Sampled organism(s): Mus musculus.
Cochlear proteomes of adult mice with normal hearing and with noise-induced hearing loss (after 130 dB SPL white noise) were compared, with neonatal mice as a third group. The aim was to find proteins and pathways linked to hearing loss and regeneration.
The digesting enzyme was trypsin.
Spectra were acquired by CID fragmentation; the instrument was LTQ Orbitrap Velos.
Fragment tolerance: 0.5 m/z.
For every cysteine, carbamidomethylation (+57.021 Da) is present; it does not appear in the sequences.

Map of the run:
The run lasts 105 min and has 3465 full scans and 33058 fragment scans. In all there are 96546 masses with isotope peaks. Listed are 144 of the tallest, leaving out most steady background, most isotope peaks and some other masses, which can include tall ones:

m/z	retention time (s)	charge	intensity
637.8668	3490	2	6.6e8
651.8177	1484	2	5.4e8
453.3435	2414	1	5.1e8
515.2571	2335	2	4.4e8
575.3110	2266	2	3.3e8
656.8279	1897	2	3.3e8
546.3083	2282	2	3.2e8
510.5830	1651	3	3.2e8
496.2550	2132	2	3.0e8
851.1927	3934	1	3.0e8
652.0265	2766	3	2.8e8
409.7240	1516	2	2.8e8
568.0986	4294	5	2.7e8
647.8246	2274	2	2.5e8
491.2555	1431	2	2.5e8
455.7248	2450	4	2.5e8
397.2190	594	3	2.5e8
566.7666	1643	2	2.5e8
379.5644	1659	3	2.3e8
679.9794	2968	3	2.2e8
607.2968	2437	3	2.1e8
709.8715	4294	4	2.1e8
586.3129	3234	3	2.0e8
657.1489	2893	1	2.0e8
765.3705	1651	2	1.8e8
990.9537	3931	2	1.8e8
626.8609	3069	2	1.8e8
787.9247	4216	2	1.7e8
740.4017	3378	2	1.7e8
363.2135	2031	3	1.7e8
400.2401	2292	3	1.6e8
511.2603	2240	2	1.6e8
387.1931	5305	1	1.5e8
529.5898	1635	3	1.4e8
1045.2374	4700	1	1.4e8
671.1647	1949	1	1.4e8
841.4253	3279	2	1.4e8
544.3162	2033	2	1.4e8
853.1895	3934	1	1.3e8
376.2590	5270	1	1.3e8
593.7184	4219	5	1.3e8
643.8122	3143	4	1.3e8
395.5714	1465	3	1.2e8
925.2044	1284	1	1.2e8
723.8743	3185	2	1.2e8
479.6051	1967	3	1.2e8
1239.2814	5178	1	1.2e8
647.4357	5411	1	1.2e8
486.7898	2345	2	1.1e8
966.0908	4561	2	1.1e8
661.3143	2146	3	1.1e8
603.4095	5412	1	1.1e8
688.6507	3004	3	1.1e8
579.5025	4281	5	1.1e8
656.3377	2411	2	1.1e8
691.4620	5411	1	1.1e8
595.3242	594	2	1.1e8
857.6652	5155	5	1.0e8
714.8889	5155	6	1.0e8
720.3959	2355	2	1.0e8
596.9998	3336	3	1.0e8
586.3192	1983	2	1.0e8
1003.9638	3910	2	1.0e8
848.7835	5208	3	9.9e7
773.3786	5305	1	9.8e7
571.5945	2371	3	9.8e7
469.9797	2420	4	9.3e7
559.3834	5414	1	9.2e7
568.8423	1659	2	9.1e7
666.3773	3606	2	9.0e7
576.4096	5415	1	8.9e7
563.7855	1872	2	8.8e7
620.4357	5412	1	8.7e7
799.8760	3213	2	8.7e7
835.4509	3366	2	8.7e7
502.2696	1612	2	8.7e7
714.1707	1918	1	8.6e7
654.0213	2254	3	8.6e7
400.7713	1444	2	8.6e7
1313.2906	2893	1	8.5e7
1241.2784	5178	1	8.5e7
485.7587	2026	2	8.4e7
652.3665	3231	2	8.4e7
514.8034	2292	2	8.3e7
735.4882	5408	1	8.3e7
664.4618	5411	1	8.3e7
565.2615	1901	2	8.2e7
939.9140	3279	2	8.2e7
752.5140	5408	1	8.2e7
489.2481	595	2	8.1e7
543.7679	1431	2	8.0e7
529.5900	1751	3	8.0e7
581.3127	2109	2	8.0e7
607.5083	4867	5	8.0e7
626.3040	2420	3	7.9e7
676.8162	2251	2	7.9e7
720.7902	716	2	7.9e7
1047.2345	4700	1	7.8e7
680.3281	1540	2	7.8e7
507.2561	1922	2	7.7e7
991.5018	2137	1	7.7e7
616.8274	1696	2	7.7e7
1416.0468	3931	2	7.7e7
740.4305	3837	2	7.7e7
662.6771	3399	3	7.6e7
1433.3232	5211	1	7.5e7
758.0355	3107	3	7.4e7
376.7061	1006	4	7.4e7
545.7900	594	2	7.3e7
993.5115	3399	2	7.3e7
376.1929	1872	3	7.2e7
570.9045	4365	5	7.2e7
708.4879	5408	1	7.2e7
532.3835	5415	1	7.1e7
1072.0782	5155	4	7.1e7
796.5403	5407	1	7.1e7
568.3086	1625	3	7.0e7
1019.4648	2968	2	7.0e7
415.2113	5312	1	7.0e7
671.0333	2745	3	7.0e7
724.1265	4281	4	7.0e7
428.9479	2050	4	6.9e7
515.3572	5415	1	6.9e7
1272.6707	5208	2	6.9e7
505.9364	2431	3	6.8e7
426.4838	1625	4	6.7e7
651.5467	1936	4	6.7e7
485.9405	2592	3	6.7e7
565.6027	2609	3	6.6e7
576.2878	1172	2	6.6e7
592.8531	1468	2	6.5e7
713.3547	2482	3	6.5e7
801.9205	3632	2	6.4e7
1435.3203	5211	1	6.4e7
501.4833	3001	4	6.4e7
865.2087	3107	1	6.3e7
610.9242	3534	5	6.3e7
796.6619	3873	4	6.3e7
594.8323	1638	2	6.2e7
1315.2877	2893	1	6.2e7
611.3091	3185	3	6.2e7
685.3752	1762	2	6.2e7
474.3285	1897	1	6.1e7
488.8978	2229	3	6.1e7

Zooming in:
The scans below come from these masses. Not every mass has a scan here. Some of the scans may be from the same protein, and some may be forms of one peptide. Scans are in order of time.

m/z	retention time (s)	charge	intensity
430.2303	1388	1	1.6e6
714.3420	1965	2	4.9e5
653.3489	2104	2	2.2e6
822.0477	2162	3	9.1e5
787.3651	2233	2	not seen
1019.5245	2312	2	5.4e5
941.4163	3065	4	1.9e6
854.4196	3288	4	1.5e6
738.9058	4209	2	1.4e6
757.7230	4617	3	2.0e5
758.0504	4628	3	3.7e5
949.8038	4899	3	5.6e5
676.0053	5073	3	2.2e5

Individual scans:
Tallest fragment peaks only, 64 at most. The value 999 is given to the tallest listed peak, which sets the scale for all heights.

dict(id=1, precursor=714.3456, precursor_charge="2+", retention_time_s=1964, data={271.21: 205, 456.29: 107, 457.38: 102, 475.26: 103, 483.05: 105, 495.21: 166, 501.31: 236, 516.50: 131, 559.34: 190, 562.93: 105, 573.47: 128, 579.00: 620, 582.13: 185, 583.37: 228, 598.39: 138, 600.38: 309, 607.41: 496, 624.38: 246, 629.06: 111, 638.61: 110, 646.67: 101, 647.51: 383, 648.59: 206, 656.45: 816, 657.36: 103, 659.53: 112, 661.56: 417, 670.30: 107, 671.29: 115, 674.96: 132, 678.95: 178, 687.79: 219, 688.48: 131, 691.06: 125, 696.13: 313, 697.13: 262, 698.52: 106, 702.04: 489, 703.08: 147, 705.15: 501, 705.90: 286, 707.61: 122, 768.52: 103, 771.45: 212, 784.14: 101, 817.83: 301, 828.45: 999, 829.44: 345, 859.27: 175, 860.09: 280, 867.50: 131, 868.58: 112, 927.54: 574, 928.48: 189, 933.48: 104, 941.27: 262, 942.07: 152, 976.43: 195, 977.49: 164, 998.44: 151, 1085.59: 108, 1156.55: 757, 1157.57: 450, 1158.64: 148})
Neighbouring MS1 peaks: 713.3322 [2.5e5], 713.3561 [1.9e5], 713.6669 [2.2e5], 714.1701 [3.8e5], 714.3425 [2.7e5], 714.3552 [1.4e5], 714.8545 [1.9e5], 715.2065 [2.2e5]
Rank 1: VDQSAVGFEYQGK (0.99)
Fragment matches:
- 828.45: y(7)
- 927.54: y(8)
- 705.15: parent-H2O²⁺
- 607.41: y(11)²⁺
- 829.44: y(7)+i
- 600.38: b(6)
- 624.38: y(5)
- 501.31: b(5)
- 583.37: b(6)-NH3
- 771.45: y(6)
- 928.48: y(8)+i
- 495.21: y(4)
- 998.44: y(9)
- 1085.59: y(10)
- 933.48: b(9)

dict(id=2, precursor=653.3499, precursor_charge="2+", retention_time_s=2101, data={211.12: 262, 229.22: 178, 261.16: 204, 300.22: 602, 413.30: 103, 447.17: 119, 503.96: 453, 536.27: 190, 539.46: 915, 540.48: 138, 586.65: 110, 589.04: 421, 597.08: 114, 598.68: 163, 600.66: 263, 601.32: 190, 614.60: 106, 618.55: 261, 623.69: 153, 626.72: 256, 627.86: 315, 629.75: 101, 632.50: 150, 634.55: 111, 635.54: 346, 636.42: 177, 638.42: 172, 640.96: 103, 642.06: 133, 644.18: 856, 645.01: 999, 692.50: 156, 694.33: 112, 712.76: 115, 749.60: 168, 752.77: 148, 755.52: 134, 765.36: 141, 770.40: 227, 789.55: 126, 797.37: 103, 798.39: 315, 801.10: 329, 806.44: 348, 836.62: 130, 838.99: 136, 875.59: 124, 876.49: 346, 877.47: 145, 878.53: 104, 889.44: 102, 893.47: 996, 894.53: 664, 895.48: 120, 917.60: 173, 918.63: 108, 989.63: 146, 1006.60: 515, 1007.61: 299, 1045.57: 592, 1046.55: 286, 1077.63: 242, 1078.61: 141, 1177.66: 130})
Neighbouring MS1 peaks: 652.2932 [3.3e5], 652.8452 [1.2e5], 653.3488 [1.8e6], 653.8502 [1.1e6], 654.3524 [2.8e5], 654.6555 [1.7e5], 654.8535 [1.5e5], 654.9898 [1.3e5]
Rank 1: [+42.0106]-SVALSNRFQGGK (0.99)
Fragment matches:
- 893.47: y(8)
- 539.46: y(10)²⁺
- 644.18: parent-H2O²⁺
- 894.53: y(8)+i
- 300.22: b(3)
- 1045.57: b(9)
- 1006.60: y(9)
- 503.96: y(9)²⁺
- 589.04: y(11)²⁺
- 806.44: y(7)
- 876.49: y(8)-NH3
- 1007.61: y(9)+i
- 1046.55: b(9)+i
- 211.12: b(2)-H2O
- 1077.63: y(10)
- 770.40: b(7)
- 261.16: y(3)
- 536.27: y(5)
- 229.22: b(2)
- 917.60: b(8)
- 692.50: y(6)
- 877.47: y(8)-NH3+i
- 1078.61: y(10)+i
- 918.63: b(8)+i
- 413.30: b(4)

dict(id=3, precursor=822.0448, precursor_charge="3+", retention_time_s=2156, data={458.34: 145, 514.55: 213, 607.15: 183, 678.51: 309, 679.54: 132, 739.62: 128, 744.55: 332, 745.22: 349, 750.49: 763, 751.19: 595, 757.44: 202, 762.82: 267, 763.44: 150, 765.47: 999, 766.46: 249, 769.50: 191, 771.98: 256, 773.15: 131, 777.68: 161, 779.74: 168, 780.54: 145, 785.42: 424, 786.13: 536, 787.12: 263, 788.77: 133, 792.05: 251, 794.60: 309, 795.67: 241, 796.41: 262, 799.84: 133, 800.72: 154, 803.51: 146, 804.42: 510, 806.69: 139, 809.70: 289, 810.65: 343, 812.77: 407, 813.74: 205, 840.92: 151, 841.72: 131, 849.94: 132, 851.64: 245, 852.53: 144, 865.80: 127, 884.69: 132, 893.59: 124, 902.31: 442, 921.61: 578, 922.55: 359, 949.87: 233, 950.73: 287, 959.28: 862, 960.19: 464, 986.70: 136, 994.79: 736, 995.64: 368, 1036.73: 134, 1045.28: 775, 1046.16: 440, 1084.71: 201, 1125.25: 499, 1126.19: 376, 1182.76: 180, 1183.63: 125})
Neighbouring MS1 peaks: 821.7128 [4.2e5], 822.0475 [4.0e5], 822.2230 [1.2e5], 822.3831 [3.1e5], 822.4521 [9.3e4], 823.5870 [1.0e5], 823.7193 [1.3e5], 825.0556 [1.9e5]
Rank 1: VDCTANTNTCN[+0.9840]KYGVSGYPTLK (0.45); VDCTANTN[+0.9840]TCNKYGVSGYPTLK (0.25); VDCTAN[+0.9840]TNTCNKYGVSGYPTLK (0.15); VDCTANTNTCNKYGVSGYPTLK with an M+1 precursor (0.05)
Fragment matches (first sequence):
- 765.47: y(7)
- 921.61: y(9)
- 902.31: y(16)²⁺
- 744.55: y(13)²⁺
- 678.51: y(6)
- 792.05: b(14)-H2O²⁺
- 766.46: y(7)+i
- 1084.71: y(10)
- 607.15: y(11)²⁺
- 458.34: y(4)
- 679.54: y(6)+i

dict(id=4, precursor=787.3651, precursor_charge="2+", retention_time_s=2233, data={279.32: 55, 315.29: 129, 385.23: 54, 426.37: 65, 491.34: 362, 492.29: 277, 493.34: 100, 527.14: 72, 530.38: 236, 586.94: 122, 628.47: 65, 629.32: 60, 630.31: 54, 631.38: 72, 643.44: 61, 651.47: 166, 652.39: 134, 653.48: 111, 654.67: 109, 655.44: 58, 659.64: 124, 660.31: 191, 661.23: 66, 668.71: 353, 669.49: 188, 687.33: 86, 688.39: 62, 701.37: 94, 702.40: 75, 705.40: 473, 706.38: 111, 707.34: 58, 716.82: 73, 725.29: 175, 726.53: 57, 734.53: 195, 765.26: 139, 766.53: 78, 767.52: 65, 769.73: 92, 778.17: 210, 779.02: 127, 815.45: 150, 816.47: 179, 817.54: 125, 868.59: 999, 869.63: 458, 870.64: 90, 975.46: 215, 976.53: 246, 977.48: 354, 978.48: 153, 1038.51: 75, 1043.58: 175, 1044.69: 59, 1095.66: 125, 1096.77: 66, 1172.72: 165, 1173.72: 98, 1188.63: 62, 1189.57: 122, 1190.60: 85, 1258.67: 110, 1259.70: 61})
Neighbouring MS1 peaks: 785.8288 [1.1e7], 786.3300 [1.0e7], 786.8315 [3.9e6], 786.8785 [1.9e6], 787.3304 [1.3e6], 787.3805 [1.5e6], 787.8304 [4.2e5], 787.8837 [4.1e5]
Rank 1: MADCGGLPQISQPAK with an M+1 precursor (0.85); anything else (0.15)
Fragment matches:
- 868.59: y(8)
- 705.40: b(7)
- 869.63: y(8)+i
- 491.34: y(9)²⁺
- 530.38: y(5)
- 778.17: parent-H2O²⁺
- 1043.58: b(10)
- 315.29: y(3)
- 1095.66: y(11)
- 706.38: b(7)+i
- 1258.67: b(12)
- 687.33: b(7)-H2O
- 1096.77: y(11)+i
- 628.47: y(12)²⁺
- 643.44: y(6)
- 1259.70: b(12)+i
- 1044.69: b(10)+i

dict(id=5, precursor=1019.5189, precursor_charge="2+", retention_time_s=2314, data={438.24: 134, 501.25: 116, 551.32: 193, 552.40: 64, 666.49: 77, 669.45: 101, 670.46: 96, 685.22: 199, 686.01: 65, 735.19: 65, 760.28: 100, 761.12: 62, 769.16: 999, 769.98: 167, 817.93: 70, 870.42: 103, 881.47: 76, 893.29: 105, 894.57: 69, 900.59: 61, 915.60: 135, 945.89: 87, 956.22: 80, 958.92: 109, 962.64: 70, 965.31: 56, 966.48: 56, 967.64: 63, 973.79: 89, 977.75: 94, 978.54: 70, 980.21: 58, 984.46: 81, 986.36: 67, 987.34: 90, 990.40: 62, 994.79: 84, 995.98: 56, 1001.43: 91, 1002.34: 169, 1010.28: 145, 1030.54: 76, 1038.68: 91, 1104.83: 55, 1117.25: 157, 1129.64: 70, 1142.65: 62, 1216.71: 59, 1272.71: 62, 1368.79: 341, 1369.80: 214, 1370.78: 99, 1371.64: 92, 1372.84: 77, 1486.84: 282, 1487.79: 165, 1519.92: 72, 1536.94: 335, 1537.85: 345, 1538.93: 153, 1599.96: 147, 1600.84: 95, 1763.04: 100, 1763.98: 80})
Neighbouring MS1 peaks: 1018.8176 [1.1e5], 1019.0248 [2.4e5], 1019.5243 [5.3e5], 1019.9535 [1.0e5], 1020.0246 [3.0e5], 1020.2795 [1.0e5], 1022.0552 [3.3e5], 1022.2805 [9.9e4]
Rank 1: LGQSDPAPLQ[+0.9840]HQVDIYQK (0.60); LGQSDPAPLQHQVDIYQK with an M+1 precursor (0.30); LGQSDPAPLQHQ[+0.9840]VDIYQK (0.05)
Fragment matches (first sequence):
- 769.16: y(13)²⁺
- 1537.85: y(13)
- 551.32: y(4)
- 1538.93: y(13)+i
- 438.24: y(3)
- 501.25: b(5)
- 870.42: y(15)²⁺
- 669.45: b(7)
- 1600.84: b(15)
- 666.49: y(5)
- 1030.54: y(8)
- 1519.92: y(13)-H2O
- 817.93: y(14)-H2O²⁺
- 552.40: y(4)+i
- 1272.71: y(10)
- 1142.65: y(9)-NH3
- 990.40: b(10)-H2O

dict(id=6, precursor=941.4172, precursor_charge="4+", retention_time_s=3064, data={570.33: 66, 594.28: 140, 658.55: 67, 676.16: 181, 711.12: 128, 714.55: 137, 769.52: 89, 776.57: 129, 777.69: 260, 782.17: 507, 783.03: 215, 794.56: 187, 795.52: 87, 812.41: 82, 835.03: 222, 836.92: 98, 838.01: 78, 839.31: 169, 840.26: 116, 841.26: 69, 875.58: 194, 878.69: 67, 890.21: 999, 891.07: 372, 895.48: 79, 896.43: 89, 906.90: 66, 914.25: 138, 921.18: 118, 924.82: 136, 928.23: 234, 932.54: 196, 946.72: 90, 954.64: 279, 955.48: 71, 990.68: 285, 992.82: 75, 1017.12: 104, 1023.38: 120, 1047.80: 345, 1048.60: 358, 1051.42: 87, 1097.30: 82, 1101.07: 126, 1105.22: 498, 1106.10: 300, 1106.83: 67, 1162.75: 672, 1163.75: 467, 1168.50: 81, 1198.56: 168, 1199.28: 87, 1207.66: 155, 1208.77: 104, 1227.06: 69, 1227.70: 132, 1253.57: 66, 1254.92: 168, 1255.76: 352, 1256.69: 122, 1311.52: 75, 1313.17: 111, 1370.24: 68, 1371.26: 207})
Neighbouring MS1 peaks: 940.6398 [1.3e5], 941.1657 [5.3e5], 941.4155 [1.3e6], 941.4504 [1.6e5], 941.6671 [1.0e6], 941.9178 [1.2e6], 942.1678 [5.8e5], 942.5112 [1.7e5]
Rank 1: ASAGHAVSITQDDGGADDWETDPDFVN[+0.9840]DVSEKEQR (0.45); ASAGHAVSITQDDGGADDWETDPDFVNDVSEKEQR with an M+1 precursor (0.15); anything else (0.40)
Fragment matches (first sequence):
- 1162.75: y(19)²⁺
- 1255.76: y(22)²⁺
- 1047.80: y(17)²⁺
- 990.68: y(8)
- 777.69: b(17)²⁺
- 928.23: b(19)²⁺
- 835.03: b(18)²⁺
- 875.58: y(7)
- 794.56: b(9)
- 1198.56: y(20)²⁺
- 594.28: b(7)
- 914.25: y(24)³⁺
- 776.57: y(6)
- 1313.17: y(23)²⁺
- 795.52: b(9)+i
- 895.48: b(10)
- 992.82: b(20)²⁺
- 1227.06: y(21)²⁺
- 1253.57: b(13)

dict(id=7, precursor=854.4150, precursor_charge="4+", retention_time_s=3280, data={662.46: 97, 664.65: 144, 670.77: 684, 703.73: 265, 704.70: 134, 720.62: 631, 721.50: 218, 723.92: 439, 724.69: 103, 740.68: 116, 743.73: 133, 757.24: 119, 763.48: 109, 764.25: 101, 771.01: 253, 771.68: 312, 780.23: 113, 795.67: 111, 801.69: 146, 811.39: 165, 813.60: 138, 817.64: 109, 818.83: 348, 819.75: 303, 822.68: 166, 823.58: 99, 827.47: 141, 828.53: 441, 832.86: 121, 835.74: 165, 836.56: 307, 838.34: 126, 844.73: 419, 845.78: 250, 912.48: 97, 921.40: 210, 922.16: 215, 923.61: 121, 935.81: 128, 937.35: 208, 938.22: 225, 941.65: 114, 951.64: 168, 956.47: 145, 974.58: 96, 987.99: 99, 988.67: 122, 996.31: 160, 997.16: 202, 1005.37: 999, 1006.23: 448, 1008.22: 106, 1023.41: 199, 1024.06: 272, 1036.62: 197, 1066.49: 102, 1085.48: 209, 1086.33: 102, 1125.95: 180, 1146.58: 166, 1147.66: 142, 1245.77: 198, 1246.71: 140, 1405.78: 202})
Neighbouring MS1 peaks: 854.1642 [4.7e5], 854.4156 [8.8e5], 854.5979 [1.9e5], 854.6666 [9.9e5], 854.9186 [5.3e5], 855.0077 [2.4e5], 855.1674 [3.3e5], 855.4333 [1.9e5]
Rank 1: AFQFVETHGEVCPANWTPESPTIKPSPTASK with an M+1 precursor (0.55); AFQFVETHGEVCPAN[+0.9840]WTPESPTIKPSPTASK (0.25); anything else (0.20)
Fragment matches (first sequence):
- 1005.37: y(19)²⁺
- 670.77: y(19)³⁺
- 720.62: y(14)²⁺
- 723.92: y(20)³⁺
- 844.73: b(15)²⁺
- 818.83: y(23)³⁺
- 771.01: y(15)²⁺
- 937.35: b(16)²⁺
- 1405.78: b(12)
- 1245.77: b(11)
- 1036.62: b(18)²⁺
- 1146.58: b(10)
- 956.47: y(18)²⁺
- 1147.66: b(10)+i
- 1246.71: b(11)+i
- 987.99: b(17)²⁺

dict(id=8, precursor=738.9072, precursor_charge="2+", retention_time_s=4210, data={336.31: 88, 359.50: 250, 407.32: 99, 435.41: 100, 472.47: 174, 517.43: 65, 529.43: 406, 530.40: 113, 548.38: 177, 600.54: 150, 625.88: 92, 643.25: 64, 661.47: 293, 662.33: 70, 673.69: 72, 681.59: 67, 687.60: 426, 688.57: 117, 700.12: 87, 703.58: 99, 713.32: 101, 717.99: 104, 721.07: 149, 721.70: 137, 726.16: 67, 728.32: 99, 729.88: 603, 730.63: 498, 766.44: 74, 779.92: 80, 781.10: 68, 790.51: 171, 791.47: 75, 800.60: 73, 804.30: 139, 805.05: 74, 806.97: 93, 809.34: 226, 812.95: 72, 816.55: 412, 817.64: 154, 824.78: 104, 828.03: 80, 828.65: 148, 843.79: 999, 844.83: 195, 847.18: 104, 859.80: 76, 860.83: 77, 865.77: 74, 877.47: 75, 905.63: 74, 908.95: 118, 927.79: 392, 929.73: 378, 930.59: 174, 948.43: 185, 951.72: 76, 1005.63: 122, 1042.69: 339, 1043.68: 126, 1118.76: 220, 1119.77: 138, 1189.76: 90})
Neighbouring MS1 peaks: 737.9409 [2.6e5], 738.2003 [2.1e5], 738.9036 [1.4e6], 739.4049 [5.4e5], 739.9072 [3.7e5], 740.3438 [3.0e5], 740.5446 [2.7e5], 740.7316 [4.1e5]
Rank 1: DYGVLLESAGIALR (0.99)
Fragment matches:
- 729.88: parent-H2O²⁺
- 687.60: y(7)
- 816.55: y(8)
- 529.43: y(5)
- 929.73: y(9)
- 1042.69: y(10)
- 661.47: b(6)
- 1118.76: b(11)
- 948.43: b(9)
- 548.38: b(5)
- 472.47: y(4)
- 790.51: b(7)
- 817.64: y(8)+i
- 600.54: y(6)
- 1119.77: b(11)+i
- 1043.68: y(10)+i
- 1005.63: b(10)
- 688.57: y(7)+i
- 435.41: b(4)
- 407.32: a(4)
- 1189.76: b(12)
- 336.31: b(3)
- 877.47: b(8)
- 791.47: b(7)+i
- 662.33: b(6)+i
- 681.59: y(13)²⁺

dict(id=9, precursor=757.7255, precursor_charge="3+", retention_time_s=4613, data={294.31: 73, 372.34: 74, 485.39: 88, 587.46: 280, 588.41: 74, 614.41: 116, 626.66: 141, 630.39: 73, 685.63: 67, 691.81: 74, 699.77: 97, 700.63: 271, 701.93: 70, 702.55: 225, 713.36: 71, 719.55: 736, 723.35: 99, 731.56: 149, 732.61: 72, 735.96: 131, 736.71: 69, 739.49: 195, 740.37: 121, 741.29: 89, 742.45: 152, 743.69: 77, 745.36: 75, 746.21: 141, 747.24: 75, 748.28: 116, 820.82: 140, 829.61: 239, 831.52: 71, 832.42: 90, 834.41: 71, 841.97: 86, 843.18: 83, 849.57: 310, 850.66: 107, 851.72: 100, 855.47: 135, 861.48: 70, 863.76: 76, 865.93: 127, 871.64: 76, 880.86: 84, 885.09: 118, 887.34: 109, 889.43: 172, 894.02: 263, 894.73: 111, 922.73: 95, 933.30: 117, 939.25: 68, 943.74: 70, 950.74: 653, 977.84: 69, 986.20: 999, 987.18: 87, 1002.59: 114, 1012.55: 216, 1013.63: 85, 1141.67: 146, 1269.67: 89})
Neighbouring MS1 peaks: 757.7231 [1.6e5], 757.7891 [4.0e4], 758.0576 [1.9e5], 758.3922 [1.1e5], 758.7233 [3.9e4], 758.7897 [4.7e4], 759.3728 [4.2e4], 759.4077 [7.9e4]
Rank 1: DGKALEQFLQEYFDGNLKR (0.90)
Fragment matches:
- 986.20: y(16)²⁺
- 719.55: y(18)³⁺
- 950.74: y(15)²⁺
- 849.57: y(7)
- 587.46: y(5)
- 700.63: y(17)³⁺
- 894.02: y(14)²⁺
- 829.61: y(13)²⁺
- 702.55: y(6)
- 1012.55: y(8)
- 889.43: b(8)
- 742.45: b(7)
- 1141.67: y(9)
- 885.09: y(14)-H2O²⁺
- 614.41: b(6)
- 1002.59: b(9)
- 850.66: y(7)+i
- 1269.67: y(10)
- 485.39: b(5)
- 1013.63: y(8)+i
- 372.34: b(4)
- 588.41: y(5)+i
- 691.81: y(11)²⁺
- 630.39: b(11)²⁺
- 294.31: y(5)²⁺
- 831.52: y(7)-H2O

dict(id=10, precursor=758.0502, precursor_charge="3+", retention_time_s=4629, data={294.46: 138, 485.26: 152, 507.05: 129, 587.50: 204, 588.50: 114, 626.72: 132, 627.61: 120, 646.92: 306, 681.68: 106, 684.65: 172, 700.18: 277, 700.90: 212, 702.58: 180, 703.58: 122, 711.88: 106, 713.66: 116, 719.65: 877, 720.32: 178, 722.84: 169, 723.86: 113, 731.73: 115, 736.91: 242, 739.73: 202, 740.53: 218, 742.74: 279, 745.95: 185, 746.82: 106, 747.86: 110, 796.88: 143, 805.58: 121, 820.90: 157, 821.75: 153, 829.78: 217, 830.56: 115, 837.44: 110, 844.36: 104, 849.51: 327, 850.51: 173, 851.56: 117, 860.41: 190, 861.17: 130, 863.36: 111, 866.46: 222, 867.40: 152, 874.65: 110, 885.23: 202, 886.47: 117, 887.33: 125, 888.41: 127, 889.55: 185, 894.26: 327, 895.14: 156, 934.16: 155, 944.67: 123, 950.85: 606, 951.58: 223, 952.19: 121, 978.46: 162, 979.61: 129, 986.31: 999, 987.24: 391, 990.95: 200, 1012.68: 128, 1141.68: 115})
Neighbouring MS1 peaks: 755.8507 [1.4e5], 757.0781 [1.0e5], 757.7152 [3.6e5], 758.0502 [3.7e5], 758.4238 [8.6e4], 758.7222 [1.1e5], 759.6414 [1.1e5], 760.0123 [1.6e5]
Rank 1: DGKALEQFLQEYFDGNLKR with an M+1 precursor (0.65); DGKALEQFLQ[+0.9840]EYFDGNLKR (0.20); anything else (0.15)
Fragment matches (first sequence):
- 986.31: y(16)²⁺
- 719.65: y(18)³⁺
- 950.85: y(15)²⁺
- 894.26: y(14)²⁺
- 849.51: y(7)
- 829.78: y(13)²⁺
- 587.50: y(5)
- 889.55: b(8)
- 702.58: y(6)
- 850.51: y(7)+i
- 485.26: b(5)
- 294.46: y(5)²⁺
- 507.05: y(8)²⁺
- 1012.68: y(8)
- 1141.68: y(9)
- 711.88: b(12)²⁺

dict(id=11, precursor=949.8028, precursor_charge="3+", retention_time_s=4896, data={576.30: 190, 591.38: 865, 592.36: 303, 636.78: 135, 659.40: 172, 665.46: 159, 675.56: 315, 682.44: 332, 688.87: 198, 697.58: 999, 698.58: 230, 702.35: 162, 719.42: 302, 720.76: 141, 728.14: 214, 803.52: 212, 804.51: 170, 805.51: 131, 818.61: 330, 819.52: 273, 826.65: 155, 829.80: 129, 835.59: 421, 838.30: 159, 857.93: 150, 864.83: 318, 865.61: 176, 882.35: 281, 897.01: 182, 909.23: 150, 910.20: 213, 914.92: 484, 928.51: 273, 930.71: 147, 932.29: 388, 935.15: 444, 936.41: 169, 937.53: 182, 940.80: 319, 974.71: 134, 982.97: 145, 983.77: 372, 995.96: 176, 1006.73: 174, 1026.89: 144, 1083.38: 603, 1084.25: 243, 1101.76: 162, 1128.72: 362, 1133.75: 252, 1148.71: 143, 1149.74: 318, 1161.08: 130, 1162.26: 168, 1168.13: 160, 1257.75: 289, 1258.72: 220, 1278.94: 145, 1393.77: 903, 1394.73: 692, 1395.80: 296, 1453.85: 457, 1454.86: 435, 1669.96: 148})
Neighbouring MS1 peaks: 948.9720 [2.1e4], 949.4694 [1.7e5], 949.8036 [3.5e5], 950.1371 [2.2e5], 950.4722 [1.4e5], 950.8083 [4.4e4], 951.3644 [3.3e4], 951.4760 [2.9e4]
Rank 1: AYYNGISLFNNPVPYWEVQPATFR with an M+1 precursor (0.70); AYYNGISLFNN[+0.9840]PVPYWEVQPATFR (0.05); AYYNGISLFN[+0.9840]NPVPYWEVQPATFR (0.05); AYYN[+0.9840]GISLFNNPVPYWEVQPATFR (0.05)
Fragment matches (first sequence):
- 697.58: y(11)²⁺
- 1393.77: y(11)
- 591.38: y(5)
- 1394.73: y(11)+i
- 1083.38: y(18)²⁺
- 1453.85: b(13)
- 1454.86: b(13)+i
- 1128.72: b(19)²⁺
- 682.44: b(6)
- 818.61: y(7)
- 592.36: y(5)+i
- 719.42: y(6)
- 1257.75: b(11)
- 882.35: b(8)
- 1133.75: y(9)
- 1258.72: b(11)+i
- 702.35: y(6)-NH3
- 1168.13: y(20)²⁺ or b(20)-H2O²⁺
- 665.46: b(6)-NH3
- 982.97: y(16)²⁺

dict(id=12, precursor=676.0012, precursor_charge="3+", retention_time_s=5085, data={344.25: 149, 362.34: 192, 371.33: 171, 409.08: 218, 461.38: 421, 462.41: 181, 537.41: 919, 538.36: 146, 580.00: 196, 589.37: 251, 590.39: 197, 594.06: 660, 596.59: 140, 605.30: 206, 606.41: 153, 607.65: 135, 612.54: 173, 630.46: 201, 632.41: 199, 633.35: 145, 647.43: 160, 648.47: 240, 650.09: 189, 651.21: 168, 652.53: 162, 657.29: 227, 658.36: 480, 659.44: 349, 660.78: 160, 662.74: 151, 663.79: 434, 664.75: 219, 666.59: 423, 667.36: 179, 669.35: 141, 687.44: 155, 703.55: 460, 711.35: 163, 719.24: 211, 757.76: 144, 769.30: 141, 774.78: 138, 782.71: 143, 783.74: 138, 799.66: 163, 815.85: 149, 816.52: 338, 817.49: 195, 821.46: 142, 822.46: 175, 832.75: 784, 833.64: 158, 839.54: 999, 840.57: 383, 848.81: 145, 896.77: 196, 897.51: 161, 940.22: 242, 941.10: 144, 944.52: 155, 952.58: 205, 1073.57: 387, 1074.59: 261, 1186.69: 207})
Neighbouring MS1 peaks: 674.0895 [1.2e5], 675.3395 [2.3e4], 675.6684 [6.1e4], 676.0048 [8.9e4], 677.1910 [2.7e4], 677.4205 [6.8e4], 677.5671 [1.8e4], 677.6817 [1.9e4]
Rank 1: NM[+15.9949]AEQIIQEIYSQVQSK with an M+1 precursor (0.85); anything else (0.15)
Fragment matches:
- 839.54: y(7)
- 537.41: b(9)²⁺
- 832.75: b(14)²⁺
- 594.06: b(10)²⁺
- 703.55: b(6)
- 666.59: b(11)-H2O²⁺
- 461.38: y(4)
- 1073.57: b(9)
- 840.57: y(7)+i
- 816.52: b(7)
- 1074.59: b(9)+i
- 589.37: y(5)
- 940.22: b(16)²⁺
- 1186.69: b(10)
- 952.58: y(8)
- 896.77: b(15)²⁺
- 817.49: b(7)+i
- 362.34: y(3)
- 462.41: y(4)+i
- 822.46: y(7)-NH3
- 944.52: b(8)
- 344.25: y(3)-H2O
- 782.71: y(13)²⁺

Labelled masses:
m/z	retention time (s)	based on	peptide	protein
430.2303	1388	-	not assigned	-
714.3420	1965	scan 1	VDQSAVGFEYQGK	Cttn
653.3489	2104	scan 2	[+42.0106]-SVALSNRFQGGK	Aif1l
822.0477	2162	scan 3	VDCTANTNTCN[+0.9840]KYGVSGYPTLK (modification uncertain)	Pdia3
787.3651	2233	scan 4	MADCGGLPQISQPAK with an M+1 precursor	Ndrg1
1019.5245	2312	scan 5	LGQSDPAPLQ[+0.9840]HQVDIYQK (modification uncertain)	Tkt
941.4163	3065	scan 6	ASAGHAVSITQDDGGADDWETDPDFVN[+0.9840]DVSEKEQR (only a guess)	Cttn, if the peptide is right
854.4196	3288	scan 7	AFQFVETHGEVCPANWTPESPTIKPSPTASK with an M+1 precursor (uncertain)	Prdx3, if the peptide is right
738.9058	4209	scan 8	DYGVLLESAGIALR	Prdx3
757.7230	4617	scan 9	DGKALEQFLQEYFDGNLKR	Pdia3
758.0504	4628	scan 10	DGKALEQFLQEYFDGNLKR with an M+1 precursor (uncertain)	Pdia3
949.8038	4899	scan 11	AYYNGISLFNNPVPYWEVQPATFR with an M+1 precursor (modification uncertain)	Bgn
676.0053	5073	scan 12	NM[+15.9949]AEQIIQEIYSQVQSK with an M+1 precursor	Tkt

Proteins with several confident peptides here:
- Scans 3, 9 and 10: 2 peptides of Protein disulfide-isomerase A3 (Pdia3, P27773). These scans cover residues 83-104 and 345-363 of its 505 residues.
- Scans 5 and 12: 2 peptides of Transketolase (Tkt, P40142). These scans cover residues 187-204 and 265-281 of its 623 residues.